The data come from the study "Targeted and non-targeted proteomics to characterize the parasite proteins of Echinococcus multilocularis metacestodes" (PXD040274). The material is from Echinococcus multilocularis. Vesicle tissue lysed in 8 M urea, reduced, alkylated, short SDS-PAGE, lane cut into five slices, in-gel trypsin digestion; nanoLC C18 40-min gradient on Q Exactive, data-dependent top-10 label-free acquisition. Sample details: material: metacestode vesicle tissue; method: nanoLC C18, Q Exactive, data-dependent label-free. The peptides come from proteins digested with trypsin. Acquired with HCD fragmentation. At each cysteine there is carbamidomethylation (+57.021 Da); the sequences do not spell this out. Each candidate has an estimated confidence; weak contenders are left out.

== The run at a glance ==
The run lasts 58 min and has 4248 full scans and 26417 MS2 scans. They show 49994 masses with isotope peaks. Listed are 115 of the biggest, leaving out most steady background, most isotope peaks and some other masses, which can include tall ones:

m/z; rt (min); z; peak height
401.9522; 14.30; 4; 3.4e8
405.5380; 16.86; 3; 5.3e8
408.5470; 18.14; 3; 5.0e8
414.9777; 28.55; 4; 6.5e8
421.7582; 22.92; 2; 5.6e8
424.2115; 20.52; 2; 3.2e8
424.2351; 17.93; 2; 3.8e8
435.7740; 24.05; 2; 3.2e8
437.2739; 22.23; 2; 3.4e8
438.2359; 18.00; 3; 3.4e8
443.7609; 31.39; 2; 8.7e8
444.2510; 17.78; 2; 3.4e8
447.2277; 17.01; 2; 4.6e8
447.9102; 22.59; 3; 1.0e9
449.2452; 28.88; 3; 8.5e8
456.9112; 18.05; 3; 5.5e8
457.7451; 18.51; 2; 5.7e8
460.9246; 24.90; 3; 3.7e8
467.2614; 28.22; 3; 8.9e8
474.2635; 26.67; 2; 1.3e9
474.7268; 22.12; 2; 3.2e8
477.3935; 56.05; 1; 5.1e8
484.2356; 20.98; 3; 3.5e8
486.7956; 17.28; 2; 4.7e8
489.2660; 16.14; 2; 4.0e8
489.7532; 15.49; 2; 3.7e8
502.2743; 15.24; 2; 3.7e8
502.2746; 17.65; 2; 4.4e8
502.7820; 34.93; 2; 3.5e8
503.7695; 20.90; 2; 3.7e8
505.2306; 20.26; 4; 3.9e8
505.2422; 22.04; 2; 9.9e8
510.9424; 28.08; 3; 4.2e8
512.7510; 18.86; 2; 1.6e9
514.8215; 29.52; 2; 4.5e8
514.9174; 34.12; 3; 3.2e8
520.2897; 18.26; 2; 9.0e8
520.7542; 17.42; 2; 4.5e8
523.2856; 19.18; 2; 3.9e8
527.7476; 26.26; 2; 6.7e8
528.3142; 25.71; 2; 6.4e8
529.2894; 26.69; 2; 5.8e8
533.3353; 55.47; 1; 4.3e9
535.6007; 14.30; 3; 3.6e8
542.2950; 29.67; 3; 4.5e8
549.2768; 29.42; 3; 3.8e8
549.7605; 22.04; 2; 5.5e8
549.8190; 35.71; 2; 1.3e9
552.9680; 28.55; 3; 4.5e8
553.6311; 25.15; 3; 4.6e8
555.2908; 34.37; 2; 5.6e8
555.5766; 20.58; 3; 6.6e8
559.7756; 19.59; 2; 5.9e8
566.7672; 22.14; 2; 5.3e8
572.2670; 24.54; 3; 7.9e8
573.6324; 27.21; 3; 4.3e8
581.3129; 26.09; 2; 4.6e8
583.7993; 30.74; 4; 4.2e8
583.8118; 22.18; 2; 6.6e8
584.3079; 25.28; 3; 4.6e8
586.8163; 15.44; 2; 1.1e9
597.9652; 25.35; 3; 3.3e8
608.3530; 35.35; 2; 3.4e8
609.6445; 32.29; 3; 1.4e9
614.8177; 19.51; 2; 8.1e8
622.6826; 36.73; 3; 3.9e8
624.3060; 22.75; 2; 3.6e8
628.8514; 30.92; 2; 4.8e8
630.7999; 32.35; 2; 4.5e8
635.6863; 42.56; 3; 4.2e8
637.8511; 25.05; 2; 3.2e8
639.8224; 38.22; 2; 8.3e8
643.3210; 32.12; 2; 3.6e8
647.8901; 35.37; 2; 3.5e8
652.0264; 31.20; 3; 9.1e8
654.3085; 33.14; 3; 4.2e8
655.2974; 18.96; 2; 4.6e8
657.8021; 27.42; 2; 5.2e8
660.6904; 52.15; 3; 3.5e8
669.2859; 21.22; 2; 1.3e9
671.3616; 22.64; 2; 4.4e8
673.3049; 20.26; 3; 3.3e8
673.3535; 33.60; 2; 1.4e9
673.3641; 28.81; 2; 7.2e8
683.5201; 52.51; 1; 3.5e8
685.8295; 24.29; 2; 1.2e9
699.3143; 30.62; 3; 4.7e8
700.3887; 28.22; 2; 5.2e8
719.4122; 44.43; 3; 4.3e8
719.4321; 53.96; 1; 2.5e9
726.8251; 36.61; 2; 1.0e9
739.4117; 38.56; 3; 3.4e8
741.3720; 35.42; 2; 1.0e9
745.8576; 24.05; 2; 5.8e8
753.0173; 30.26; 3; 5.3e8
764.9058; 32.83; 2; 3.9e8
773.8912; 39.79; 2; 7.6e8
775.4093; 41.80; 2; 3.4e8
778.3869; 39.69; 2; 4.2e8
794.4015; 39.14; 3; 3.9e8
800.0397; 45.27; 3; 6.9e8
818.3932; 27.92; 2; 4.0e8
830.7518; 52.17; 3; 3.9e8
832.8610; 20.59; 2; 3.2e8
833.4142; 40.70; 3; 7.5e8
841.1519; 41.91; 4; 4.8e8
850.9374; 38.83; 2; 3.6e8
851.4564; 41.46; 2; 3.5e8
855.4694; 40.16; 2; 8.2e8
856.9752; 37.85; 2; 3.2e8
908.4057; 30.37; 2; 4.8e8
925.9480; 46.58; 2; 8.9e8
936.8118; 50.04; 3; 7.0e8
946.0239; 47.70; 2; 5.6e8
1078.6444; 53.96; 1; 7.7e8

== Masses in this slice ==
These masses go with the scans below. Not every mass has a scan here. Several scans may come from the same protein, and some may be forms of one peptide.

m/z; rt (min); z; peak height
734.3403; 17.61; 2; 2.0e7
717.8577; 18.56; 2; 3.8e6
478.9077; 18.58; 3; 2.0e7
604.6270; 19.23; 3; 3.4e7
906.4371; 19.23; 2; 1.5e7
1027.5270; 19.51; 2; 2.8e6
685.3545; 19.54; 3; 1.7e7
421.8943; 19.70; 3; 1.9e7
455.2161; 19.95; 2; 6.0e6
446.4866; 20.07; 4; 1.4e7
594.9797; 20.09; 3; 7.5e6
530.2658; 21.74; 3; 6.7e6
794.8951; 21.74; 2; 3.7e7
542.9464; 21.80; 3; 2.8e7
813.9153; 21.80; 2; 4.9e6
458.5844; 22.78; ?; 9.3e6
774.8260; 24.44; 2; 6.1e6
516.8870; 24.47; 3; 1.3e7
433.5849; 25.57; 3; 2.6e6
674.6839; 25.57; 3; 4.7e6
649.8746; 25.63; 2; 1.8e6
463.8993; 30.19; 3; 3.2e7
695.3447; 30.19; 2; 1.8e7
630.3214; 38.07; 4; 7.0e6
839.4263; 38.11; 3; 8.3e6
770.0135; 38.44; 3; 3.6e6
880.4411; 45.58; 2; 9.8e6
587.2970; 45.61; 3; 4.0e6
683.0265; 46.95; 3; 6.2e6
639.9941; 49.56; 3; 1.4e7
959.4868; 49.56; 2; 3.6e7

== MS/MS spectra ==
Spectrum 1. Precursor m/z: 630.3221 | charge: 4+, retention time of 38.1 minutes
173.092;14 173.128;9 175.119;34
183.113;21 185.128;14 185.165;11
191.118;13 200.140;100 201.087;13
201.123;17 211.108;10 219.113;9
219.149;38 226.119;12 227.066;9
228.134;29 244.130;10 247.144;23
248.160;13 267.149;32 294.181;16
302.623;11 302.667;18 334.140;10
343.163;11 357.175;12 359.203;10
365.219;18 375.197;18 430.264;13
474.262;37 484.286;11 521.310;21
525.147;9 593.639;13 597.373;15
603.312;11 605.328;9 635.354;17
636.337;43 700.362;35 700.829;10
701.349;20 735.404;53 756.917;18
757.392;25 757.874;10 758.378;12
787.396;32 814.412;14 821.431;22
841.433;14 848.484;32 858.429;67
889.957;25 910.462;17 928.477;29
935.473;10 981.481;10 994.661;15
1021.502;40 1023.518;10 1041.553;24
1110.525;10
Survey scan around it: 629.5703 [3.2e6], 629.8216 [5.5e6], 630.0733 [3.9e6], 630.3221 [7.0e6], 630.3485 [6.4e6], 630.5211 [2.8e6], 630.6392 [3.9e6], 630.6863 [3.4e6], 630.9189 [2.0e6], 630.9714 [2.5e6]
Fragment ions: 175.119 -> y1 +R, 375.197 -> y3 +AE, 474.262 -> y4 +V, 603.312 -> y5 +E, 700.362 -> y6 +P, 787.396 -> y7 +S, 858.429 -> y8 +A, 1021.502 -> y9 +Y, 700.829 -> y13^2+, 935.473 -> y17^2+, 228.134 -> b2 +NL, 357.175 -> b3 +E, 211.108 -> b2-NH3, 200.140 -> a2, 334.140 -> int(FAD)
Proposed sequence: NLEAFADKLIAGNHYASPEVAER via the M+3 peak - firm
Protein: Spectrin alpha actinin (EmuJ_000151600, A0A087VZH0)

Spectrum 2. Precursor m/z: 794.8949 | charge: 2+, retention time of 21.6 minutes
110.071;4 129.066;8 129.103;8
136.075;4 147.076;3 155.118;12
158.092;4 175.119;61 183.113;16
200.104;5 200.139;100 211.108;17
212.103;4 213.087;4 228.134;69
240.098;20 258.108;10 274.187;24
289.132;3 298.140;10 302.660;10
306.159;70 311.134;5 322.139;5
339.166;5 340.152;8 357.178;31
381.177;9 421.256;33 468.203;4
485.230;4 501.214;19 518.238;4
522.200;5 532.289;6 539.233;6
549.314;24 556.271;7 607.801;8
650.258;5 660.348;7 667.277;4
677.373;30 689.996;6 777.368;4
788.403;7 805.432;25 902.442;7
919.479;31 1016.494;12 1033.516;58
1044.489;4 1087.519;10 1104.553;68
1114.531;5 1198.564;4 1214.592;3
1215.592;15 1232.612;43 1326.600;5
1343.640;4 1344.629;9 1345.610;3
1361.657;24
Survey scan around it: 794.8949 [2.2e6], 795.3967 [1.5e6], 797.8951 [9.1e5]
Fragment ions: 175.119 -> y1 +R, 274.187 -> y2 +V, 421.256 -> y3 +F, 549.314 -> y4 +Q, 677.373 -> y5 +Q, 805.432 -> y6 +Q, 919.479 -> y7 +N, 1033.516 -> y8 +N, 1104.553 -> y9 +A, 1232.612 -> y10 +Q, 1361.657 -> y11 +E, 228.134 -> b2 +NL, 357.178 -> b3 +E, 485.230 -> b4 +Q, 556.271 -> b5 +A, 158.092 -> y1-NH3, 532.289 -> y4-NH3, 660.348 -> y5-NH3, 788.403 -> y6-NH3, 902.442 -> y7-NH3, 1016.494 -> y8-NH3, 1087.519 -> y9-NH3, 1215.592 -> y10-NH3, 1343.640 -> y11-H2O, 1344.629 -> y11-NH3, 211.108 -> b2-NH3, 339.166 -> b3-H2O, 340.152 -> b3-NH3, 468.203 -> b4-NH3, 200.139 -> a2, 200.104 -> int(QA), 240.098 -> int(EQ-H2O), 258.108 -> int(EQ)
Proposed sequence: NLEQANNQQQFVR - firm
Protein: Spectrin alpha actinin (EmuJ_000151600, A0A087VZH0)

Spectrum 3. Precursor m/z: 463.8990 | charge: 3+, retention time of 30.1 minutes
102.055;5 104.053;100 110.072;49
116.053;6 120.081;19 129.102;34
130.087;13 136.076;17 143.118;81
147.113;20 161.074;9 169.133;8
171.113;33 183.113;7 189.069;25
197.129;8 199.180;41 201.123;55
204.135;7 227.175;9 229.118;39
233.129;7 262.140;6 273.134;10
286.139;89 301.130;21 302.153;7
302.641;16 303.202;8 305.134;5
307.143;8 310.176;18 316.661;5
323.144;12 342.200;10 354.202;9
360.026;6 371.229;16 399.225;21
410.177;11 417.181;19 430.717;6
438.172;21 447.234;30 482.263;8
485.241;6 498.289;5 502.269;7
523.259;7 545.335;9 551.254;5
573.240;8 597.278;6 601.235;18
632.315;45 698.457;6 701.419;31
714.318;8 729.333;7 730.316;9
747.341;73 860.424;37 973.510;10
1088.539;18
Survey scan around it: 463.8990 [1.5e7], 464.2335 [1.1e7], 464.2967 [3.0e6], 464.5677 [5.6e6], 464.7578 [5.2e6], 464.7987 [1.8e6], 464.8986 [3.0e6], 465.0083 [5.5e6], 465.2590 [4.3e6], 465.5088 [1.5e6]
Fragment ions: 147.113 -> y1 +K, 310.176 -> y2 +Y, 447.234 -> y3 +H, 632.315 -> y5 +GQ, 316.661 -> y5^2+, 747.341 -> y6 +D, 860.424 -> y7 +I, 430.717 -> y7^2+, 973.510 -> y8 +L, 1088.539 -> y9 +D, 189.069 -> b2 +MG, 302.153 -> b3 +I, 417.181 -> b4 +D, 129.102 -> y1-H2O, 130.087 -> y1-NH3, 729.333 -> y6-H2O, 730.316 -> y6-NH3, 161.074 -> a2, 143.118 -> int(GI-CO), 171.113 -> int(GI), 199.180 -> int(LI-CO), 201.123 -> int(ID-CO), 227.175 -> int(LI), 229.118 -> int(ID), 273.134 -> int(HY-CO), 286.139 -> int(GID), 301.130 -> int(HY), 323.144 -> int(GQH), 342.200 -> int(IDL), 399.225 -> int(GIDL), 438.172 -> int(DGQH), 104.053 -> Imm-M, 110.072 -> Imm-H, 136.076 -> Imm-Y
Proposed sequence: MGIDLIDGQHYK - firm
Protein: Spectrin alpha actinin (EmuJ_000151600, A0A087VZH0)

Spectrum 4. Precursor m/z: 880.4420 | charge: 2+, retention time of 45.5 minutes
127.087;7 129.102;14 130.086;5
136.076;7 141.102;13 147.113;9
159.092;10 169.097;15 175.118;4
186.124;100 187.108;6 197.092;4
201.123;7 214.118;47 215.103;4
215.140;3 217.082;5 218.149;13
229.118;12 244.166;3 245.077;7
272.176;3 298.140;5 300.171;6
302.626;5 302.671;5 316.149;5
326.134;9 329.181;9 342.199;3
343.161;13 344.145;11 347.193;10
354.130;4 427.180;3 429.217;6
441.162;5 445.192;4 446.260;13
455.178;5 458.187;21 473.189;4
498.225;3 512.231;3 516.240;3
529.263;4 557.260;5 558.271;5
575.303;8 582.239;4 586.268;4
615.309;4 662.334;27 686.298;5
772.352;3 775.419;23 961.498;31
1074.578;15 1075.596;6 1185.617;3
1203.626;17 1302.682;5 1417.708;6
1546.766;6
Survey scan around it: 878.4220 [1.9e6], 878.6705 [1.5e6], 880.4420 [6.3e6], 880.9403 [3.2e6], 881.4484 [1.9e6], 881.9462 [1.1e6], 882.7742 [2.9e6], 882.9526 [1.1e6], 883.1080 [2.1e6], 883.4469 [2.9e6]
Fragment ions: 147.113 -> y1 +K, 218.149 -> y2 +A, 347.193 -> y3 +E, 446.260 -> y4 +V, 575.303 -> y5 +E, 662.334 -> y6 +S, 775.419 -> y7 +L, 961.498 -> y8 +W, 1074.578 -> y9 +L, 1203.626 -> y10 +E, 1302.682 -> y11 +V, 1417.708 -> y12 +D, 1546.766 -> y13 +E, 214.118 -> b2 +NV, 343.161 -> b3 +E, 458.187 -> b4 +D, 557.260 -> b5 +V, 686.298 -> b6 +E, 129.102 -> y1-H2O, 130.086 -> y1-NH3, 201.123 -> y2-NH3, 329.181 -> y3-H2O, 558.271 -> y5-NH3, 1185.617 -> y10-H2O, 197.092 -> b2-NH3, 326.134 -> b3-NH3, 441.162 -> b4-NH3, 186.124 -> a2, 529.263 -> a5, 187.108 -> int(DV-CO), 215.103 -> int(DV), 217.082 -> int(SE), 229.118 -> int(VE), 245.077 -> int(ED), 272.176 -> int(LW-CO), 298.140 -> int(SEV-H2O), 300.171 -> int(LW), 316.149 -> int(SEV), 342.199 -> int(VEL), 344.145 -> int(VED), 445.192 -> int(SEVE), 473.189 -> int(EDVE), 159.092 -> Imm-W
Proposed sequence: NVEDVELWLSEVEAK - firm
Protein: Spectrin alpha actinin (EmuJ_000151600, A0A087VZH0)

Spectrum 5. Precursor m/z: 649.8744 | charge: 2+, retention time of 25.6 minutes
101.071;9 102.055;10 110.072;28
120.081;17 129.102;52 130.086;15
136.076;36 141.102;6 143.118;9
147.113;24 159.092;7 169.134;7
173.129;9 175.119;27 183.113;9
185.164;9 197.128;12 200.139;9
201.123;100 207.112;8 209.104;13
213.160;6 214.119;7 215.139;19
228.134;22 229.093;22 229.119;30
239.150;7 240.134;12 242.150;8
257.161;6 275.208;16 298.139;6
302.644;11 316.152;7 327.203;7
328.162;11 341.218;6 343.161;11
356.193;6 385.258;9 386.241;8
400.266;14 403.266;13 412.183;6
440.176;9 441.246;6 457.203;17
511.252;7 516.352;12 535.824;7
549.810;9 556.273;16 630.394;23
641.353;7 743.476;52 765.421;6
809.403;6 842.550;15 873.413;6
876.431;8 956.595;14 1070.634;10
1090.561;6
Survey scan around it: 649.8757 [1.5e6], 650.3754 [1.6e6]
Fragment ions: 147.113 -> y1 +K, 275.208 -> y2 +K, 403.266 -> y3 +Q, 516.352 -> y4 +I, 630.394 -> y5 +N, 743.476 -> y6 +I, 842.550 -> y7 +V, 956.595 -> y8 +N, 1070.634 -> y9 +N, 535.824 -> y9^2+, 229.119 -> b2 +DL, 343.161 -> b3 +N, 457.203 -> b4 +N, 556.273 -> b5 +V, 129.102 -> y1-H2O, 130.086 -> y1-NH3, 385.258 -> y3-H2O, 386.241 -> y3-NH3, 440.176 -> b4-NH3, 201.123 -> a2, 185.164 -> int(VI-CO), 200.139 -> int(LN-CO), 213.160 -> int(VI), 214.119 -> int(NV), 228.134 -> int(LN), 229.093 -> int(NN), 242.150 -> int(IQ), 257.161 -> int(QK), 327.203 -> int(NVI), 328.162 -> int(NNV), 341.218 -> int(INI), 356.193 -> int(NIQ), 441.246 -> int(LNNV), 101.071 -> Imm-Q
Proposed sequence: DLNNVINIQKK - firm
Protein: Spectrin alpha actinin (EmuJ_000151600, A0A087VZH0)

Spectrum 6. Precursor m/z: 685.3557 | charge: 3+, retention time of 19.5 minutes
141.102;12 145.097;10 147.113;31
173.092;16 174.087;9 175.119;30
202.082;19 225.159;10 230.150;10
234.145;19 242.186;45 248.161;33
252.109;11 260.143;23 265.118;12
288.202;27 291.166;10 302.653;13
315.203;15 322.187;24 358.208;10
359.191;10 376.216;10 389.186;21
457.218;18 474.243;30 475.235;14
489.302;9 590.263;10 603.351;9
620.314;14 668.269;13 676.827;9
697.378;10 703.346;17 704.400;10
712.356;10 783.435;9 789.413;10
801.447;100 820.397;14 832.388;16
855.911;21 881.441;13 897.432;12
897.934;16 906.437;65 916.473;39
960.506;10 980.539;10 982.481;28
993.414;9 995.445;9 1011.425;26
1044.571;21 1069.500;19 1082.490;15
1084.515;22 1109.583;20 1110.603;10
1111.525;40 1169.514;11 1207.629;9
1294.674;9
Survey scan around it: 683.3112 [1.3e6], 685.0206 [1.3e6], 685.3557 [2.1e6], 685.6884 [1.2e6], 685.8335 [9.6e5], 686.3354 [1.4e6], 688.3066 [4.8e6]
Fragment ions: 147.113 -> y1 +K, 248.161 -> y2 +T, 376.216 -> y3 +Q, 489.302 -> y4 +L, 603.351 -> y5 +N, 704.400 -> y6 +T, 801.447 -> y7 +P, 916.473 -> y8 +D, 1044.571 -> y9 +K, 1207.629 -> y10 +Y, 1294.674 -> y11 +S, 712.356 -> y12^2+ +E, 820.397 -> y14^2+ +TD, 855.911 -> y15^2+ +A, 906.437 -> y16^2+ +T, 242.186 -> b2 +LK, 230.150 -> y2-H2O, 358.208 -> y3-H2O, 359.191 -> y3-NH3, 783.435 -> y7-H2O, 703.346 -> y12-H2O^2+, 897.432 -> y16-H2O^2+, 897.934 -> y16-NH3^2+, 225.159 -> b2-NH3, 145.097 -> int(TA-CO), 173.092 -> int(TA)
Proposed sequence: LKTATDESYKDPTNLQTK via the M+1 peak - firm
Protein: Spectrin alpha actinin (EmuJ_000151600, A0A087VZH0)

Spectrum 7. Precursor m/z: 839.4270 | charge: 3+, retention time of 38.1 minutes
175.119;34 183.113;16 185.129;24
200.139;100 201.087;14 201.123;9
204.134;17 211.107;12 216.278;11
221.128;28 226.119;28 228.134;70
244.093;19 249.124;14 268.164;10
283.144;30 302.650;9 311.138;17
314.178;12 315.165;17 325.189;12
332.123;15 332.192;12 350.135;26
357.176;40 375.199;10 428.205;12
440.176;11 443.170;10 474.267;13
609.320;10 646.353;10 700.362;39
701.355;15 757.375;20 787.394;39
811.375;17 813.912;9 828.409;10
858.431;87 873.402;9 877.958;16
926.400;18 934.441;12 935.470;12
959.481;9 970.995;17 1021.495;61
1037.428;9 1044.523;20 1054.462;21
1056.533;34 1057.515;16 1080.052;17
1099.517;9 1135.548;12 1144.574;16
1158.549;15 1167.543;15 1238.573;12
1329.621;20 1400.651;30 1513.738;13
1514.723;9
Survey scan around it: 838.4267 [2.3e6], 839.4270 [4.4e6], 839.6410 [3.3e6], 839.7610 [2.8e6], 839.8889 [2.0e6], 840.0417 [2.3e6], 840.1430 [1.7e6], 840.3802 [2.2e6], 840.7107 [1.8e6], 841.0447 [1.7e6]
Fragment ions: 175.119 -> y1 +R, 375.199 -> y3 +AE, 474.267 -> y4 +V, 700.362 -> y6 +PE, 787.394 -> y7 +S, 858.431 -> y8 +A, 1021.495 -> y9 +Y, 1158.549 -> y10 +H, 1329.621 -> y12 +GN, 1400.651 -> y13 +A, 1513.738 -> y14 +I, 757.375 -> y14^2+, 813.912 -> y15^2+ +L, 877.958 -> y16^2+ +K, 935.470 -> y17^2+ +D, 970.995 -> y18^2+ +A, 1044.523 -> y19^2+ +F, 1080.052 -> y20^2+ +A, 1144.574 -> y21^2+ +E, 228.134 -> b2 +NL, 357.176 -> b3 +E, 211.107 -> b2-NH3, 200.139 -> a2, 185.129 -> int(IA), 201.087 -> int(EA), 315.165 -> int(ADK)
Proposed sequence: NLEAFADKLIAGNHYASPEVAER via the M+1 peak - firm
Protein: Spectrin alpha actinin (EmuJ_000151600, A0A087VZH0)

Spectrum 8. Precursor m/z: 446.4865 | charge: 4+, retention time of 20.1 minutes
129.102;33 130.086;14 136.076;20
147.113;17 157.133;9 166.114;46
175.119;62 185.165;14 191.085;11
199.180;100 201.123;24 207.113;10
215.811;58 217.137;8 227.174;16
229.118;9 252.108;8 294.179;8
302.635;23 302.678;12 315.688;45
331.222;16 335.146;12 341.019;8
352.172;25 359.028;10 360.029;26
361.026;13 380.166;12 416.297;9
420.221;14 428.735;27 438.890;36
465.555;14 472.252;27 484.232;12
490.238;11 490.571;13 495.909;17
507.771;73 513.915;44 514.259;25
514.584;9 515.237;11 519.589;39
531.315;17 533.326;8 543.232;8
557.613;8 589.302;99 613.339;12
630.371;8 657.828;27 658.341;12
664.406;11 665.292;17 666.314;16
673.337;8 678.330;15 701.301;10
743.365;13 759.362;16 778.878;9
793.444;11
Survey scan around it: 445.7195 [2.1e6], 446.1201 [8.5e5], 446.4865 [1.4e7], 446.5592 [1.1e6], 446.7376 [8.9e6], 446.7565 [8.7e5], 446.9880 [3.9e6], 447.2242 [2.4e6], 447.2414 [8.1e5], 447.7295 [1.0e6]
Fragment ions: 175.119 -> y1 +R, 331.222 -> y2 +R, 166.114 -> y2^2+, 630.371 -> y5 +VAE, 315.688 -> y5^2+, 428.735 -> y7^2+ +PE, 472.252 -> y8^2+ +S, 507.771 -> y9^2+ +A, 589.302 -> y10^2+ +Y, 657.828 -> y11^2+ +H, 438.890 -> y11^3+, 743.365 -> y13^2+ +GN, 495.909 -> y13^3+, 778.878 -> y14^2+ +A, 519.589 -> y14^3+, 227.174 -> b2 +LI, 613.339 -> y5-NH3, 420.221 -> y7-NH3^2+, 199.180 -> a2, 201.123 -> int(EV-CO), 229.118 -> int(EV), 252.108 -> int(NH), 380.166 -> int(AGNH), 136.076 -> Imm-Y
Proposed sequence: LIAGNHYASPEVAERR - firm
Protein: Spectrin alpha actinin (EmuJ_000151600, A0A087VZH0)

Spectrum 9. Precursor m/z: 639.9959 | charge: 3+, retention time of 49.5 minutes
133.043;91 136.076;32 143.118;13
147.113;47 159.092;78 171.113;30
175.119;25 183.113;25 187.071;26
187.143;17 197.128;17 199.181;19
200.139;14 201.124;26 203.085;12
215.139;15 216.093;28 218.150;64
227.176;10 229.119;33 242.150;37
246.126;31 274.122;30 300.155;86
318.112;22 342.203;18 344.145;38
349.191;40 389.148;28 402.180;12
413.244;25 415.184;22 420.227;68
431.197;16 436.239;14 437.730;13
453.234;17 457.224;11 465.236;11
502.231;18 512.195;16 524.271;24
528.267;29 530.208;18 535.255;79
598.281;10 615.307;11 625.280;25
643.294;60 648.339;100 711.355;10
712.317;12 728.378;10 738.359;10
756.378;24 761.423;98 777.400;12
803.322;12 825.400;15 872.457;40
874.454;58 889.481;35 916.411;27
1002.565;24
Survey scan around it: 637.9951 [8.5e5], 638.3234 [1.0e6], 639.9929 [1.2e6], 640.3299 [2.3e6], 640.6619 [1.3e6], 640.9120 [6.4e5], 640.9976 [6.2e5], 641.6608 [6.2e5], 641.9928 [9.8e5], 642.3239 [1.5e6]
Fragment ions: 147.113 -> y1 +K, 218.150 -> y2 +A, 349.191 -> y3 +M, 420.227 -> y4 +A, 535.255 -> y5 +D, 648.339 -> y6 +L, 761.423 -> y7 +L, 889.481 -> y8 +Q, 1002.565 -> y9 +L, 171.113 -> b2 +IG, 300.155 -> b3 +E, 413.244 -> b4 +L, 528.267 -> b5 +D, 643.294 -> b6 +D, 756.378 -> b7 +L, 916.411 -> b8 +C, 200.139 -> y2-H2O, 201.124 -> y2-NH3, 872.457 -> y8-NH3, 436.239 -> y8-H2O^2+, 625.280 -> b6-H2O, 143.118 -> a2, 728.378 -> a7, 187.071 -> int(GE), 199.181 -> int(LL-CO), 203.085 -> int(AM), 227.176 -> int(LL), 229.119 -> int(LD), 242.150 -> int(LQ), 246.126 -> int(LC-CO), 274.122 -> int(LC), 318.112 -> int(DAM), 342.203 -> int(LLD), 344.145 -> int(LDD), 389.148 -> int(DLC), 402.180 -> int(CLQ), 415.184 -> int(GELD), 431.197 -> int(LDAM), 502.231 -> int(DLCL), 133.043 -> Imm-C(cam)
Proposed sequence: IGELDDLCLQLLDAMAK - firm
Protein: Spectrin alpha actinin (EmuJ_000151600, A0A087VZH0)

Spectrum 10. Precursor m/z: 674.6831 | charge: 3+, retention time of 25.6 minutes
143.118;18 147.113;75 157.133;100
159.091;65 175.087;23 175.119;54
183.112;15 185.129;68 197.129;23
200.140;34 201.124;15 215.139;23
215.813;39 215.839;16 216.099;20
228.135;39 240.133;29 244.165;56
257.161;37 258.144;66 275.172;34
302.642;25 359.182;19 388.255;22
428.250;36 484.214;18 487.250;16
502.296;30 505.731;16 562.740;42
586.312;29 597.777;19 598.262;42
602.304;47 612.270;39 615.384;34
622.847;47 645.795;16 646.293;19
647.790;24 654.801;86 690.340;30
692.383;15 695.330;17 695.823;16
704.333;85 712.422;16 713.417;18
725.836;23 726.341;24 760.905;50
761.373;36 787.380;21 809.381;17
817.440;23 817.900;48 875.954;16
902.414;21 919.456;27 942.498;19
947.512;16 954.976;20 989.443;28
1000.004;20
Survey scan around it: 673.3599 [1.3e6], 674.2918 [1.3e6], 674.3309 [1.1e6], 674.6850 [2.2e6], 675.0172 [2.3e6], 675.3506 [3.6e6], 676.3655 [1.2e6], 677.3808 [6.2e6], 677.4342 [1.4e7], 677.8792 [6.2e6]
Fragment ions: 147.113 -> y1 +K, 275.172 -> y2 +Q, 388.255 -> y3 +I, 502.296 -> y4 +N, 615.384 -> y5 +I, 692.383 -> y12^2+, 760.905 -> y13^2+ +H, 875.954 -> y15^2+ +DD, 919.456 -> y16^2+ +S, 954.976 -> y17^2+ +A, 185.129 -> b2 +LA, 484.214 -> b9^2+, 597.777 -> b11^2+ +LN, 654.801 -> b12^2+ +N, 704.333 -> b13^2+ +V, 817.900 -> b15^2+ +IN, 257.161 -> y2-H2O, 258.144 -> y2-NH3, 645.795 -> b12-H2O^2+, 646.293 -> b12-NH3^2+, 695.330 -> b13-H2O^2+, 695.823 -> b13-NH3^2+, 809.381 -> b15-NH3^2+, 157.133 -> a2, 244.165 -> a3, 200.140 -> int(LN-CO), 228.135 -> int(LN)
Proposed sequence: LASDDHGRDLNNVINIQK - firm
Protein: Spectrin alpha actinin (EmuJ_000151600, A0A087VZH0)

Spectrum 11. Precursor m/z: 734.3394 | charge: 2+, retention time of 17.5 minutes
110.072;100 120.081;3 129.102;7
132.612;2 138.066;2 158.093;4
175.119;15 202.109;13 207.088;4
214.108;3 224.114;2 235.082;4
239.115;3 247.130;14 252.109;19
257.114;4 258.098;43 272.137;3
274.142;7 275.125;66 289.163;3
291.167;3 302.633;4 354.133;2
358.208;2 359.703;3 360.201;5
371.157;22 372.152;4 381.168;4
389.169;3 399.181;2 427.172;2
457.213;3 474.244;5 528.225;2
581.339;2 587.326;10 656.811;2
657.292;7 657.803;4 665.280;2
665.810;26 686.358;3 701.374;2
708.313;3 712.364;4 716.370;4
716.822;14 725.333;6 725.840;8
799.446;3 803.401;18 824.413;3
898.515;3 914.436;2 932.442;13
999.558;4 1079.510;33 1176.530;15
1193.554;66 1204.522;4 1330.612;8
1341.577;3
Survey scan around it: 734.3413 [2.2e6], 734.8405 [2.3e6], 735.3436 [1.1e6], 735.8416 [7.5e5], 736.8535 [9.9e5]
Fragment ions: 175.119 -> y1 +R, 289.163 -> y2 +N, 360.201 -> y3 +A, 474.244 -> y4 +N, 587.326 -> y5 +I, 716.370 -> y6 +E, 803.401 -> y7 +S, 932.442 -> y8 +E, 1079.510 -> y9 +F, 1193.554 -> y10 +N, 1330.612 -> y11 +H, 665.810 -> y11^2+, 275.125 -> b2 +HH, 389.169 -> b3 +N, 665.280 -> b5 +FE, 158.093 -> y1-NH3, 272.137 -> y2-NH3, 457.213 -> y4-NH3, 914.436 -> y8-H2O, 1176.530 -> y10-NH3, 656.811 -> y11-H2O^2+, 657.292 -> y11-NH3^2+, 257.114 -> b2-H2O, 371.157 -> b3-H2O, 247.130 -> a2, 725.333 -> prec-H2O^2+, 224.114 -> int(HN-CO), 252.109 -> int(HN), 399.181 -> int(HNF), 110.072 -> Imm-H, 120.081 -> Imm-F, 725.840 -> prec-H2O^2+ isotope
Proposed sequence: HHNFESEINANR - firm
Protein: Spectrin alpha actinin (EmuJ_000151600, A0A087VZH0)

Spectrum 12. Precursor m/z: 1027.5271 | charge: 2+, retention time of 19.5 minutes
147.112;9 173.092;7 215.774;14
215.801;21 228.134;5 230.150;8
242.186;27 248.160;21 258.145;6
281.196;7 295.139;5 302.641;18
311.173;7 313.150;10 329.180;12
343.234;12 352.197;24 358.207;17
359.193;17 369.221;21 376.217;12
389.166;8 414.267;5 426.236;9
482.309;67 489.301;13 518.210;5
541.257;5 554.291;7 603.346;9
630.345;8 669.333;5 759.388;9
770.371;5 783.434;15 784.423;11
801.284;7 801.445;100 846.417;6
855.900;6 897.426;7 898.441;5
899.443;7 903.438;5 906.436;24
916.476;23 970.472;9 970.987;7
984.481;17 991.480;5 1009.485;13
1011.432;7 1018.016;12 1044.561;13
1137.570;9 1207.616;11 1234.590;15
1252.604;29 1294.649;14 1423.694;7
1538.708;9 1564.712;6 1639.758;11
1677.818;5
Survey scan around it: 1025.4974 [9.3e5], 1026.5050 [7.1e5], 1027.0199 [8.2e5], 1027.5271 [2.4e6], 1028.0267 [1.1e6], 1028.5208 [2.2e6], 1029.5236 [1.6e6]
Fragment ions: 147.112 -> y1 +K, 248.160 -> y2 +T, 376.217 -> y3 +Q, 489.301 -> y4 +L, 603.346 -> y5 +N, 801.445 -> y7 +PT, 916.476 -> y8 +D, 1044.561 -> y9 +K, 1207.616 -> y10 +Y, 1294.649 -> y11 +S, 1423.694 -> y12 +E, 1538.708 -> y13 +D, 1639.758 -> y14 +T, 855.900 -> y15^2+ +A, 906.436 -> y16^2+ +T, 970.472 -> y17^2+ +K, 242.186 -> b2 +LK, 343.234 -> b3 +T, 414.267 -> b4 +A, 630.345 -> b6 +TD, 759.388 -> b7 +E, 846.417 -> b8 +S, 1009.485 -> b9 +Y, 1137.570 -> b10 +K, 1252.604 -> b11 +D, 1564.712 -> b14 +PTN, 1677.818 -> b15 +L, 903.438 -> b16^2+ +Q, 230.150 -> y2-H2O, 358.207 -> y3-H2O, 359.193 -> y3-NH3, 783.434 -> y7-H2O, 784.423 -> y7-NH3, 898.441 -> y8-H2O, 899.443 -> y8-NH3, 897.426 -> y16-H2O^2+, 991.480 -> b9-H2O, 1234.590 -> b11-H2O, 1018.016 -> prec-H2O^2+, 173.092 -> int(TA), 228.134 -> int(NL), 295.139 -> int(PTN-H2O), 313.150 -> int(PTN), 329.180 -> int(TNL), 389.166 -> int(TATD), 554.291 -> int(PTNLQ)
Proposed sequence: LKTATDESYKDPTNLQTK via the M+1 peak - firm
Protein: Spectrin alpha actinin (EmuJ_000151600, A0A087VZH0)

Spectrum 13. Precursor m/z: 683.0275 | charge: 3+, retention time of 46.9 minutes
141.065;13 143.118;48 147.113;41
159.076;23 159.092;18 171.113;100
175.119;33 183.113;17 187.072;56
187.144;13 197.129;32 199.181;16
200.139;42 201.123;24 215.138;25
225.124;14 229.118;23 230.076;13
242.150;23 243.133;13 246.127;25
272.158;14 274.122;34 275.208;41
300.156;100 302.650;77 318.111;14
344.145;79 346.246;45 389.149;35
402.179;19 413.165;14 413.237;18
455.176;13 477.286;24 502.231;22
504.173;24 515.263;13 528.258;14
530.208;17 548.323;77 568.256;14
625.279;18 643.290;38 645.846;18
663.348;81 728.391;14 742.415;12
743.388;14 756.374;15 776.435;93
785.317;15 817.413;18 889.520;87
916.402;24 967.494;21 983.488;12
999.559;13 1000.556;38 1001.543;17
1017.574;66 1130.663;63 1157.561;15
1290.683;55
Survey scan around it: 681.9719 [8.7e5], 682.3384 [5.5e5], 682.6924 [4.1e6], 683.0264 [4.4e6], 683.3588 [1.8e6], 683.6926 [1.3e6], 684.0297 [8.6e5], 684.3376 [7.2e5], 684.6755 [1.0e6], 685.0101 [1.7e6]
Fragment ions: 147.113 -> y1 +K, 275.208 -> y2 +K, 346.246 -> y3 +A, 477.286 -> y4 +M, 548.323 -> y5 +A, 663.348 -> y6 +D, 776.435 -> y7 +L, 889.520 -> y8 +L, 1017.574 -> y9 +Q, 1130.663 -> y10 +L, 1290.683 -> y11 +C, 645.846 -> y11^2+, 817.413 -> y14^2+ +DDL, 171.113 -> b2 +IG, 300.156 -> b3 +E, 413.237 -> b4 +L, 528.258 -> b5 +D, 643.290 -> b6 +D, 756.374 -> b7 +L, 916.402 -> b8 +C, 1157.561 -> b10 +LQ, 999.559 -> y9-H2O, 1000.556 -> y9-NH3, 625.279 -> b6-H2O, 143.118 -> a2, 272.158 -> a3, 159.076 -> int(GE-CO), 187.072 -> int(GE), 200.139 -> int(AK), 201.123 -> int(LD-CO), 215.138 -> int(EL-CO), 225.124 -> int(EL-H2O), 229.118 -> int(LD), 242.150 -> int(LQ), 243.133 -> int(EL), 246.127 -> int(LC-CO), 274.122 -> int(LC), 318.111 -> int(DAM), 344.145 -> int(LDD), 389.149 -> int(DLC), 402.179 -> int(CLQ), 502.231 -> int(DLCL), 504.173 -> int(DDLC), 515.263 -> int(LCLQ)
Proposed sequence: IGELDDLCLQLLDAMAKK via the M+1 peak - firm
Protein: Spectrin alpha actinin (EmuJ_000151600, A0A087VZH0)

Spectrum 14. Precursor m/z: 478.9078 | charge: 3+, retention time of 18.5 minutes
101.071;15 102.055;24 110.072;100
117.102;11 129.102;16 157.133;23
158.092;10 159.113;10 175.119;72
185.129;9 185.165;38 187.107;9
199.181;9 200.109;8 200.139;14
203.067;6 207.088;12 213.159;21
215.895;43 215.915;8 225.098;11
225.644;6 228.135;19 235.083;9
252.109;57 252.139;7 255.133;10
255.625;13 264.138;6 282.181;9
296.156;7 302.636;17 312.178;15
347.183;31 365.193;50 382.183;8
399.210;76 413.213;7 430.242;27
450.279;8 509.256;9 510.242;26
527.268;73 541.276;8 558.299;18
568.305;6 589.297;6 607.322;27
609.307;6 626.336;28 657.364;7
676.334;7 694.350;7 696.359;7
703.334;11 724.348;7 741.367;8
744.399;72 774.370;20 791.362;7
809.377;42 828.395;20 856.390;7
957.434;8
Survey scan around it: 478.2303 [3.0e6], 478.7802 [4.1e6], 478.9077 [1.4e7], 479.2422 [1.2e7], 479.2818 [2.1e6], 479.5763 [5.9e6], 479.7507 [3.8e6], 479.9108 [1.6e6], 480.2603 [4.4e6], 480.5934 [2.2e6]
Fragment ions: 175.119 -> y1 +R, 312.178 -> y2 +H, 399.210 -> y3 +S, 200.109 -> y3^2+, 527.268 -> y4 +Q, 264.138 -> y4^2+, 626.336 -> y5 +V, 741.367 -> y6 +D, 828.395 -> y7 +S, 957.434 -> y8 +E, 252.109 -> b2 +HN, 365.193 -> b3 +L, 607.322 -> b5 +LE, 694.350 -> b6 +S, 809.377 -> b7 +D, 158.092 -> y1-NH3, 382.183 -> y3-NH3, 509.256 -> y4-H2O, 510.242 -> y4-NH3, 255.133 -> y4-H2O^2+, 255.625 -> y4-NH3^2+, 609.307 -> y5-NH3, 235.083 -> b2-NH3, 347.183 -> b3-H2O, 676.334 -> b6-H2O, 791.362 -> b7-H2O, 200.139 -> int(NL-CO), 203.067 -> int(SD), 207.088 -> int(SH-H2O), 225.098 -> int(SH), 228.135 -> int(NL), 101.071 -> Imm-Q, 102.055 -> Imm-E, 110.072 -> Imm-H
Proposed sequence: HNLLESDVQSHR - firm
Protein: Spectrin alpha actinin (EmuJ_000151600, A0A087VZH0)

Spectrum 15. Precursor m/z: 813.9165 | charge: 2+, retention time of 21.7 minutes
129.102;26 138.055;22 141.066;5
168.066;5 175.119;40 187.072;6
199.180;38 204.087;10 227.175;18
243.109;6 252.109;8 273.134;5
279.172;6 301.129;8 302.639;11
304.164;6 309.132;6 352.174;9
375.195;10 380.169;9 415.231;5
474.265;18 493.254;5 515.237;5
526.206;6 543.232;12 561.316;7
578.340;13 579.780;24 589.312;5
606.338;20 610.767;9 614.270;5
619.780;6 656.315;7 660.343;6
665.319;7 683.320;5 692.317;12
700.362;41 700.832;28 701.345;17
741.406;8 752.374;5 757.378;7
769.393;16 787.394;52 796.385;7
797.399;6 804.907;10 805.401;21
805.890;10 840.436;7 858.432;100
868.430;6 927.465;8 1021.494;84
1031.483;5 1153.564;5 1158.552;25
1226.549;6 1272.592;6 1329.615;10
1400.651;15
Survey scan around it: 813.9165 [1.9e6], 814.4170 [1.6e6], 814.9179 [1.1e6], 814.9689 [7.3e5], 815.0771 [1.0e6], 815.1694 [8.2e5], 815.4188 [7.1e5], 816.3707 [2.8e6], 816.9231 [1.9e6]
Relative to scan 8, this peptide measures about 156.10 Da lighter. Shared peaks include scan 8's b2 and y1. Moved by the same mass, divided by the ion's charge: scan 8's y5 to 474.265 (y4 here), y11^2+ to 579.780 (y10^2+ here), y13^2+ to 665.319 (y12^2+ here), y14^2+ to 700.832 (y13^2+ here).
Fragment ions: 175.119 -> y1 +R, 304.164 -> y2 +E, 375.195 -> y3 +A, 474.265 -> y4 +V, 700.362 -> y6 +PE, 787.394 -> y7 +S, 858.432 -> y8 +A, 1021.494 -> y9 +Y, 1158.552 -> y10 +H, 579.780 -> y10^2+, 1272.592 -> y11 +N, 1329.615 -> y12 +G, 665.319 -> y12^2+, 1400.651 -> y13 +A, 700.832 -> y13^2+, 757.378 -> y14^2+ +I, 227.175 -> b2 +LI, 606.338 -> b6, 769.393 -> b7 +Y, 840.436 -> b8 +A, 927.465 -> b9 +S, 1153.564 -> b11 +PE, 692.317 -> y13-NH3^2+, 589.312 -> b6-NH3, 752.374 -> b7-NH3, 199.180 -> a2, 578.340 -> a6, 741.406 -> a7, 804.907 -> prec-H2O^2+, 805.401 -> prec-NH3^2+, 243.109 -> int(AGN), 252.109 -> int(NH), 273.134 -> int(HY-CO), 301.129 -> int(HY), 309.132 -> int(GNH), 380.169 -> int(AGNH)
Proposed sequence: LIAGNHYASPEVAER - firm
Protein: Spectrin alpha actinin (EmuJ_000151600, A0A087VZH0)

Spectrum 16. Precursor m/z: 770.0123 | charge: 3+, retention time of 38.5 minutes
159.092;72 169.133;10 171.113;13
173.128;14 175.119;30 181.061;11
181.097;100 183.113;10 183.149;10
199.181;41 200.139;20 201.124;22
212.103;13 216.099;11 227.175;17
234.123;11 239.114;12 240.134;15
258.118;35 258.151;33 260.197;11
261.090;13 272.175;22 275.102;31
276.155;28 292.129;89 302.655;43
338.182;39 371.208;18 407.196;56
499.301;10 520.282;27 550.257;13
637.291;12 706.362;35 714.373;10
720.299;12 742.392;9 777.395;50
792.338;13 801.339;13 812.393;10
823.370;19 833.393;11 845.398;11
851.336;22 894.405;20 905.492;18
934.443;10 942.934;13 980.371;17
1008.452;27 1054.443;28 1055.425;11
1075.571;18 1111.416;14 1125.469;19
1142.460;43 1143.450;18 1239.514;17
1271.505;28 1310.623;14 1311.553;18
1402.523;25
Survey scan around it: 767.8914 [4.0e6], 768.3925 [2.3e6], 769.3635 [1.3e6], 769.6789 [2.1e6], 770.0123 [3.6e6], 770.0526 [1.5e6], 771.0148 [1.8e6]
Fragment ions: 276.155 -> y2 +EK, 407.196 -> y3 +M, 520.282 -> y4 +I, 706.362 -> y5 +W, 777.395 -> y6 +A, 905.492 -> y7 +K, 942.934 -> y15^2+, 1008.452 -> y16^2+ +M, 292.129 -> b2 +YQ, 1142.460 -> b9, 1271.505 -> b10 +E, 801.339 -> b13^2+ +MKA, 275.102 -> b2-NH3, 792.338 -> b13-H2O^2+, 371.208 -> int(AWI), 499.301 -> int(KAWI), 159.092 -> Imm-W
Proposed sequence: YQMFDRDADEMKAWIMEK via the M+1 peak - firm
Protein: Spectrin alpha actinin (EmuJ_000151600, A0A087VZH0)

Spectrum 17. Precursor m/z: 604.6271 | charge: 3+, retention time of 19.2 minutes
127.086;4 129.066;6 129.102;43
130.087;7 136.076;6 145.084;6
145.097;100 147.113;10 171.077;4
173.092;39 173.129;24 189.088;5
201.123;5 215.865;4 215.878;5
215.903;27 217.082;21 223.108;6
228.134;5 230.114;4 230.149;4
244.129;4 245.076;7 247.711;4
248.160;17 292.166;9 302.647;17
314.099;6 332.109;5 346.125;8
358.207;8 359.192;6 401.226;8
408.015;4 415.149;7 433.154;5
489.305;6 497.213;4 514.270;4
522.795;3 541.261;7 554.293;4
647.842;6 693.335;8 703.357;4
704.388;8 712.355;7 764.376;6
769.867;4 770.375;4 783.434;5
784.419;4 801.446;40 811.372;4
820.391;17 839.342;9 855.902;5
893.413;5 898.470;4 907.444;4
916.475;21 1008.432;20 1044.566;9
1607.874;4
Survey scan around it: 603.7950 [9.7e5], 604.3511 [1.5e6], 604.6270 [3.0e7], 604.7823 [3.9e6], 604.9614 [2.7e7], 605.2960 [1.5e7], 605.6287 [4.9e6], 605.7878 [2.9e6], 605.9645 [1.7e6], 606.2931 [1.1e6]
Fragment ions: 147.113 -> y1 +K, 248.160 -> y2 +T, 489.305 -> y4 +LQ, 704.388 -> y6 +TN, 801.446 -> y7 +P, 401.226 -> y7^2+, 916.475 -> y8 +D, 1044.566 -> y9 +K, 522.795 -> y9^2+, 647.842 -> y11^2+ +SY, 712.355 -> y12^2+ +E, 769.867 -> y13^2+ +D, 820.391 -> y14^2+ +T, 855.902 -> y15^2+ +A, 173.092 -> b2 +TA, 129.102 -> y1-H2O, 130.087 -> y1-NH3, 230.149 -> y2-H2O, 358.207 -> y3-H2O, 359.192 -> y3-NH3, 783.434 -> y7-H2O, 784.419 -> y7-NH3, 898.470 -> y8-H2O, 514.270 -> y9-NH3^2+, 703.357 -> y12-H2O^2+, 497.213 -> b9-H2O^2+, 145.097 -> a2, 189.088 -> int(TD-CO), 217.082 -> int(TD), 228.134 -> int(NL), 230.114 -> int(QT), 244.129 -> int(KD), 245.076 -> int(DE), 292.166 -> int(YK), 314.099 -> int(DES-H2O), 332.109 -> int(DES), 346.125 -> int(TDE), 433.154 -> int(TDES), 554.293 -> int(PTNLQ), 136.076 -> Imm-Y, 770.375 -> y13^2+ isotope
Proposed sequence: TATDESYKDPTNLQTK - firm
Protein: Spectrin alpha actinin (EmuJ_000151600, A0A087VZH0)

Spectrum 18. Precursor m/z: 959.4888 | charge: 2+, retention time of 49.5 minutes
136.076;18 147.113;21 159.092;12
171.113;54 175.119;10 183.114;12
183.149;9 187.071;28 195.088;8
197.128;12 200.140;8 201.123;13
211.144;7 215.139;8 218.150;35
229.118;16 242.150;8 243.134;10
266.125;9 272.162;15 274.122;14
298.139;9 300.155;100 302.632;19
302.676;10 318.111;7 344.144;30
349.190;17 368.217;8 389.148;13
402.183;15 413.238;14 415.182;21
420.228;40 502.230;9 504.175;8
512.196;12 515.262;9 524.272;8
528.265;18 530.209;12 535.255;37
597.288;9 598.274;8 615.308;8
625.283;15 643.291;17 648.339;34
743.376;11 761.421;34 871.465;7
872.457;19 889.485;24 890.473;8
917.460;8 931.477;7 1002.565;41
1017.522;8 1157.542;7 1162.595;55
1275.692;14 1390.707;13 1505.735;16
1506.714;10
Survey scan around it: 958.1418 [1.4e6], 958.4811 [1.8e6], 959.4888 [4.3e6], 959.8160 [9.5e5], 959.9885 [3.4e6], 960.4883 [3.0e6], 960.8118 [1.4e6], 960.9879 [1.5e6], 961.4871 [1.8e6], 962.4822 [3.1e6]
Same neutral mass as scan 9, at another charge and at about the same time. Shared peaks include scan 9's y2, y3, y4, y5, y6, y7, y8 and y9.
Fragment ions: 147.113 -> y1 +K, 218.150 -> y2 +A, 349.190 -> y3 +M, 420.228 -> y4 +A, 535.255 -> y5 +D, 648.339 -> y6 +L, 761.421 -> y7 +L, 889.485 -> y8 +Q, 1002.565 -> y9 +L, 1162.595 -> y10 +C, 1390.707 -> y12 +DL, 1505.735 -> y13 +D, 171.113 -> b2 +IG, 300.155 -> b3 +E, 413.238 -> b4 +L, 528.265 -> b5 +D, 643.291 -> b6 +D, 1157.542 -> b10, 200.140 -> y2-H2O, 201.123 -> y2-NH3, 871.465 -> y8-H2O, 872.457 -> y8-NH3, 625.283 -> b6-H2O, 272.162 -> a3, 187.071 -> int(GE), 215.139 -> int(EL-CO), 229.118 -> int(LD), 242.150 -> int(LQ), 243.134 -> int(EL), 274.122 -> int(LC), 318.111 -> int(DAM), 344.144 -> int(LDD), 389.148 -> int(DLC), 402.183 -> int(CLQ), 415.182 -> int(GELD), 502.230 -> int(DLCL), 504.175 -> int(DDLC), 515.262 -> int(LCLQ)
Proposed sequence: IGELDDLCLQLLDAMAK - firm
Protein: Spectrin alpha actinin (EmuJ_000151600, A0A087VZH0)

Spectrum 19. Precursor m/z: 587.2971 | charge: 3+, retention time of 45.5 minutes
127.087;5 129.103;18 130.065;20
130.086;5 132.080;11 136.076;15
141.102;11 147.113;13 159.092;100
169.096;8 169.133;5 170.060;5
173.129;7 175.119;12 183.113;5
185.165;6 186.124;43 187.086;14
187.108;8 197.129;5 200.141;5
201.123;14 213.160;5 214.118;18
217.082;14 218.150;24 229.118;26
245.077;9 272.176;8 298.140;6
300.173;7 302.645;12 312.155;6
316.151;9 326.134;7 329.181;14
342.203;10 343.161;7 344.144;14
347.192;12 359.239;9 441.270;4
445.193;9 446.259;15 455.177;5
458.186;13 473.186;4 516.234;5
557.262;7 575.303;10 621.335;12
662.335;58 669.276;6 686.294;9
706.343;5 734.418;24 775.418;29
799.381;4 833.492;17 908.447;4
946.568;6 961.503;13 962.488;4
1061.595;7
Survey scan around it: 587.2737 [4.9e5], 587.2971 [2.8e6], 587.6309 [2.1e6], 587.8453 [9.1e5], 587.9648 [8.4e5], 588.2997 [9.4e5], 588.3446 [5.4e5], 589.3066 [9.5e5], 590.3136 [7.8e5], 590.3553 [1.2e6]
Same neutral mass as scan 4, in a different charge state and at about the same time. Recurring here: scan 4's y1, y2, y3, y4, y5, y6, y7 and y8.
Fragment ions: 147.113 -> y1 +K, 218.150 -> y2 +A, 347.192 -> y3 +E, 446.259 -> y4 +V, 575.303 -> y5 +E, 662.335 -> y6 +S, 775.418 -> y7 +L, 961.503 -> y8 +W, 214.118 -> b2 +NV, 343.161 -> b3 +E, 458.186 -> b4 +D, 686.294 -> b6 +VE, 799.381 -> b7 +L, 129.103 -> y1-H2O, 130.086 -> y1-NH3, 200.141 -> y2-H2O, 201.123 -> y2-NH3, 329.181 -> y3-H2O, 326.134 -> b3-NH3, 669.276 -> b6-NH3, 186.124 -> a2, 217.082 -> int(SE), 245.077 -> int(ED), 298.140 -> int(SEV-H2O), 316.151 -> int(SEV), 344.144 -> int(VED), 445.193 -> int(SEVE), 473.186 -> int(EDVE), 159.092 -> Imm-W
Proposed sequence: NVEDVELWLSEVEAK - firm
Protein: Spectrin alpha actinin (EmuJ_000151600, A0A087VZH0)
Probable co-eluting peptide: IDIVLFDALR (2+, m/z 587.85): 175.119 -> y1, 229.118 -> b2, 342.203 -> b3, 359.239 -> y3, 441.270 -> b4, 621.335 -> y5, 734.418 -> y6, 833.492 -> y7, 946.568 -> y8, 1061.595 -> y9

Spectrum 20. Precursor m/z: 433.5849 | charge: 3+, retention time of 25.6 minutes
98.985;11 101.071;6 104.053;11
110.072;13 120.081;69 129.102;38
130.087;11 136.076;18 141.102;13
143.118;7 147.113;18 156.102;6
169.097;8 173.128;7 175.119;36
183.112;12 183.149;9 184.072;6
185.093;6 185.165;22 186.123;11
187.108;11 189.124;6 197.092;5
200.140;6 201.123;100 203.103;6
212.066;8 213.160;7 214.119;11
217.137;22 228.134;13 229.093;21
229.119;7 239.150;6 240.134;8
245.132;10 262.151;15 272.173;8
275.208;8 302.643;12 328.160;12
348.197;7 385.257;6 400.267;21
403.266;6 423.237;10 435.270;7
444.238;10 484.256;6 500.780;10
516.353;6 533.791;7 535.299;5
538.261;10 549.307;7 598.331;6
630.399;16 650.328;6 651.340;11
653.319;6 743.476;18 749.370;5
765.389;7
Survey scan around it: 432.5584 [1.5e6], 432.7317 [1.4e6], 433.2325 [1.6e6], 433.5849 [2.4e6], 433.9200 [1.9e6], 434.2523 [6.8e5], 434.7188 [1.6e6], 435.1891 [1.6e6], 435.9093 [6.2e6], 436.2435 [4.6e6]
Same neutral mass as scan 5, at another charge and at about the same time. Recurring here: that scan's b2, y1, y2, y3, y4, y5 and y6.
Fragment ions: 147.113 -> y1 +K, 275.208 -> y2 +K, 403.266 -> y3 +Q, 516.353 -> y4 +I, 630.399 -> y5 +N, 743.476 -> y6 +I, 229.119 -> b2 +DL, 129.102 -> y1-H2O, 130.087 -> y1-NH3, 385.257 -> y3-H2O, 538.261 -> b5-H2O, 651.340 -> b6-H2O, 765.389 -> b7-H2O, 201.123 -> a2, 328.160 -> int(NNV), 101.071 -> Imm-Q
Proposed sequence: DLNNVINIQKK - firm
Protein: Spectrin alpha actinin (EmuJ_000151600, A0A087VZH0)

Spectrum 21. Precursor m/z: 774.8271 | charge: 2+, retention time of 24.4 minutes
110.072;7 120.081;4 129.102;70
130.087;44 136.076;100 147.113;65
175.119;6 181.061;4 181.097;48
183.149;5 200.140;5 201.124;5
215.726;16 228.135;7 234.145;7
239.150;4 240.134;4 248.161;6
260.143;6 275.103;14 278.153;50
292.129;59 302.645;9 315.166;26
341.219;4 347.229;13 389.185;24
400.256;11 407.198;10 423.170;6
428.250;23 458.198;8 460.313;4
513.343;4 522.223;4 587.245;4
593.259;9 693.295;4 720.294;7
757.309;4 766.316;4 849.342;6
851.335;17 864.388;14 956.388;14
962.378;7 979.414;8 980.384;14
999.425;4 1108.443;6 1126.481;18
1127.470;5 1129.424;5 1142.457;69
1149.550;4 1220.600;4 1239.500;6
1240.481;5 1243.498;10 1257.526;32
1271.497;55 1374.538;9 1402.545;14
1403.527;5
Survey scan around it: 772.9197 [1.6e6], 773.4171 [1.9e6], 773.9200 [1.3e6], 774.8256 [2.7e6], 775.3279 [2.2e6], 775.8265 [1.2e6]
Fragment ions: 147.113 -> y1 +K, 278.153 -> y2 +M, 407.198 -> y3 +E, 522.223 -> y4 +D, 593.259 -> y5 +A, 864.388 -> y7 +RD, 979.414 -> y8 +D, 1126.481 -> y9 +F, 1257.526 -> y10 +M, 693.295 -> y11^2+ +Q, 292.129 -> b2 +YQ, 423.170 -> b3 +M, 956.388 -> b7, 1142.457 -> b9 +AD, 1271.497 -> b10 +E, 1402.545 -> b11 +M, 129.102 -> y1-H2O, 130.087 -> y1-NH3, 260.143 -> y2-H2O, 389.185 -> y3-H2O, 275.103 -> b2-NH3, 1243.498 -> a10, 1374.538 -> a11, 766.316 -> prec-NH3^2+, 458.198 -> int(DRDA), 120.081 -> Imm-F, 136.076 -> Imm-Y
Proposed sequence: YQMFDRDADEMK - firm
Protein: Spectrin alpha actinin (EmuJ_000151600, A0A087VZH0)

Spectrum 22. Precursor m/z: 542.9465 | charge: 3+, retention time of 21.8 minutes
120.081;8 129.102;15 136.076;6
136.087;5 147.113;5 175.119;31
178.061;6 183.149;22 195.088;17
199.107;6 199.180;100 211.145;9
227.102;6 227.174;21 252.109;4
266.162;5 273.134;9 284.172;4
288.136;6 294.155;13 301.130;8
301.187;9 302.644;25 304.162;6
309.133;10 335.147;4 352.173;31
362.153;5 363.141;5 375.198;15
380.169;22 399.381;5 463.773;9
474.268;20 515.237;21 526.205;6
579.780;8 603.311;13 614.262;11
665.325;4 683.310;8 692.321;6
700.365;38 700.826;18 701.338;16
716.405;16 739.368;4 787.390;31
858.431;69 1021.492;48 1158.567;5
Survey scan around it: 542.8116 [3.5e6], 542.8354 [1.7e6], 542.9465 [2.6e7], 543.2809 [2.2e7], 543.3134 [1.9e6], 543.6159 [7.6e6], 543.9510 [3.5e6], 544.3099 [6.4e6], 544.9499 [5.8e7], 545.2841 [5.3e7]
Same neutral mass as scan 15, in a different charge state and at about the same time. The peaks in common include scan 15's y4, y6, y7, y8, y9, y10, y10^2+ and y13^2+.
Fragment ions: 175.119 -> y1 +R, 304.162 -> y2 +E, 375.198 -> y3 +A, 474.268 -> y4 +V, 603.311 -> y5 +E, 700.365 -> y6 +P, 787.390 -> y7 +S, 858.431 -> y8 +A, 1021.492 -> y9 +Y, 1158.567 -> y10 +H, 579.780 -> y10^2+, 700.826 -> y13^2+ +AGN, 227.174 -> b2 +LI, 692.321 -> y13-NH3^2+, 199.180 -> a2, 199.107 -> int(PE-CO), 227.102 -> int(PE), 252.109 -> int(NH), 273.134 -> int(HY-CO), 301.130 -> int(HY), 309.133 -> int(GNH), 380.169 -> int(AGNH), 136.076 -> Imm-Y
Proposed sequence: LIAGNHYASPEVAER - firm
Protein: Spectrin alpha actinin (EmuJ_000151600, A0A087VZH0)

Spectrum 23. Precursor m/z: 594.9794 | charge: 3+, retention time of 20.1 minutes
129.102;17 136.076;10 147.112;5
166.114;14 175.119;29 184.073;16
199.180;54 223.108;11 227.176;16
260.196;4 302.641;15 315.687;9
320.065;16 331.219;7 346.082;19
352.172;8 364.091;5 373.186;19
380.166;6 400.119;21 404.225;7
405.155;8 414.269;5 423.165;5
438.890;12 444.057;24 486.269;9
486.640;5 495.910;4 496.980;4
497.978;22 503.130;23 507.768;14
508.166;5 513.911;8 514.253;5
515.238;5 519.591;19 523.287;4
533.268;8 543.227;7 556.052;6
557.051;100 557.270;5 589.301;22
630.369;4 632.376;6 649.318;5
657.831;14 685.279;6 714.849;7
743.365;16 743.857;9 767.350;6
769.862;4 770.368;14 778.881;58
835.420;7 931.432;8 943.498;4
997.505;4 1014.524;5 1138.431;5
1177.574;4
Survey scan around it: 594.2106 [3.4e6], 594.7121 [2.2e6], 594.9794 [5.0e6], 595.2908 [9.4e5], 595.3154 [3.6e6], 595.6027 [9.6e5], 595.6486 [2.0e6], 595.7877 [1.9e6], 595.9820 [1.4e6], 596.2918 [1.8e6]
The same neutral mass as scan 8, in a different charge state and at about the same time. Recurring here: that scan's y5^2+, y9^2+, y10^2+, y11^2+, y13^2+, y13^3+, y14^2+ and y14^3+.
Fragment ions: 175.119 -> y1 +R, 331.219 -> y2 +R, 166.114 -> y2^2+, 630.369 -> y5 +VAE, 315.687 -> y5^2+, 943.498 -> y8 +SPE, 1014.524 -> y9 +A, 507.768 -> y9^2+, 1177.574 -> y10 +Y, 589.301 -> y10^2+, 657.831 -> y11^2+ +H, 714.849 -> y12^2+ +N, 743.365 -> y13^2+ +G, 495.910 -> y13^3+, 778.881 -> y14^2+ +A, 519.591 -> y14^3+, 835.420 -> y15^2+ +I, 227.176 -> b2 +LI, 997.505 -> y9-NH3, 649.318 -> y11-NH3^2+, 769.862 -> y14-H2O^2+, 770.368 -> y14-NH3^2+, 199.180 -> a2, 380.166 -> int(AGNH), 136.076 -> Imm-Y
Proposed sequence: LIAGNHYASPEVAERR - firm
Protein: Spectrin alpha actinin (EmuJ_000151600, A0A087VZH0)

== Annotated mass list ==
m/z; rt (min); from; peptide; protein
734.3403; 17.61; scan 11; HHNFESEINANR; Spectrin alpha actinin (A0A087VZH0)
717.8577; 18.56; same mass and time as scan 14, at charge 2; HNLLESDVQSHR; Spectrin alpha actinin (A0A087VZH0)
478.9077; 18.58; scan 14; HNLLESDVQSHR; Spectrin alpha actinin (A0A087VZH0)
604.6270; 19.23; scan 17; TATDESYKDPTNLQTK; Spectrin alpha actinin (A0A087VZH0)
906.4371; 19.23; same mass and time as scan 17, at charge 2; TATDESYKDPTNLQTK; Spectrin alpha actinin (A0A087VZH0)
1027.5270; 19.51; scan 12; LKTATDESYKDPTNLQTK via the M+1 peak; Spectrin alpha actinin (A0A087VZH0)
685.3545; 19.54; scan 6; LKTATDESYKDPTNLQTK via the M+1 peak; Spectrin alpha actinin (A0A087VZH0)
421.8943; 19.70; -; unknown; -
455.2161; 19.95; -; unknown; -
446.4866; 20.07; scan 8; LIAGNHYASPEVAERR; Spectrin alpha actinin (A0A087VZH0)
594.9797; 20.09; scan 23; LIAGNHYASPEVAERR; Spectrin alpha actinin (A0A087VZH0)
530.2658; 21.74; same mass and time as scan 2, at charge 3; NLEQANNQQQFVR; Spectrin alpha actinin (A0A087VZH0)
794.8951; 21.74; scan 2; NLEQANNQQQFVR; Spectrin alpha actinin (A0A087VZH0)
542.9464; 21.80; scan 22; LIAGNHYASPEVAER; Spectrin alpha actinin (A0A087VZH0)
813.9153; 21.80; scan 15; LIAGNHYASPEVAER; Spectrin alpha actinin (A0A087VZH0)
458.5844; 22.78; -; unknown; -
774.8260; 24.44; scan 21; YQMFDRDADEMK; Spectrin alpha actinin (A0A087VZH0)
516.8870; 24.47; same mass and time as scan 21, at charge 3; YQMFDRDADEMK; Spectrin alpha actinin (A0A087VZH0)
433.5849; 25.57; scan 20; DLNNVINIQKK; Spectrin alpha actinin (A0A087VZH0)
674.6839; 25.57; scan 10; LASDDHGRDLNNVINIQK; Spectrin alpha actinin (A0A087VZH0)
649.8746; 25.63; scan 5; DLNNVINIQKK; Spectrin alpha actinin (A0A087VZH0)
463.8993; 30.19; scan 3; MGIDLIDGQHYK; Spectrin alpha actinin (A0A087VZH0)
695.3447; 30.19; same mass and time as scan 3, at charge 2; MGIDLIDGQHYK; Spectrin alpha actinin (A0A087VZH0)
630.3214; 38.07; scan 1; NLEAFADKLIAGNHYASPEVAER via the M+3 peak; Spectrin alpha actinin (A0A087VZH0)
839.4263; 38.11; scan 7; NLEAFADKLIAGNHYASPEVAER via the M+1 peak; Spectrin alpha actinin (A0A087VZH0)
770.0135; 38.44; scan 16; YQMFDRDADEMKAWIMEK via the M+1 peak; Spectrin alpha actinin (A0A087VZH0)
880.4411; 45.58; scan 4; NVEDVELWLSEVEAK; Spectrin alpha actinin (A0A087VZH0)
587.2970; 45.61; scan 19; NVEDVELWLSEVEAK; Spectrin alpha actinin (A0A087VZH0)
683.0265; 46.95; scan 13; IGELDDLCLQLLDAMAKK via the M+1 peak; Spectrin alpha actinin (A0A087VZH0)
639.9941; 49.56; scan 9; IGELDDLCLQLLDAMAK; Spectrin alpha actinin (A0A087VZH0)
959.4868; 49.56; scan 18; IGELDDLCLQLLDAMAK; Spectrin alpha actinin (A0A087VZH0)

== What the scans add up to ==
- Scans 1, 2, 3, 4, 5, 6, 7, 8, 9, 10, 11, 12, 13, 14, 15, 16, 17, 18, 19, 20, 21, 22 and 23: 16 peptides of Spectrin alpha actinin (EmuJ_000151600, A0A087VZH0). These scans cover residues 541-564, 591-626, 630-641, 650-661, 669-686 and 689-747 of its 2430 residues.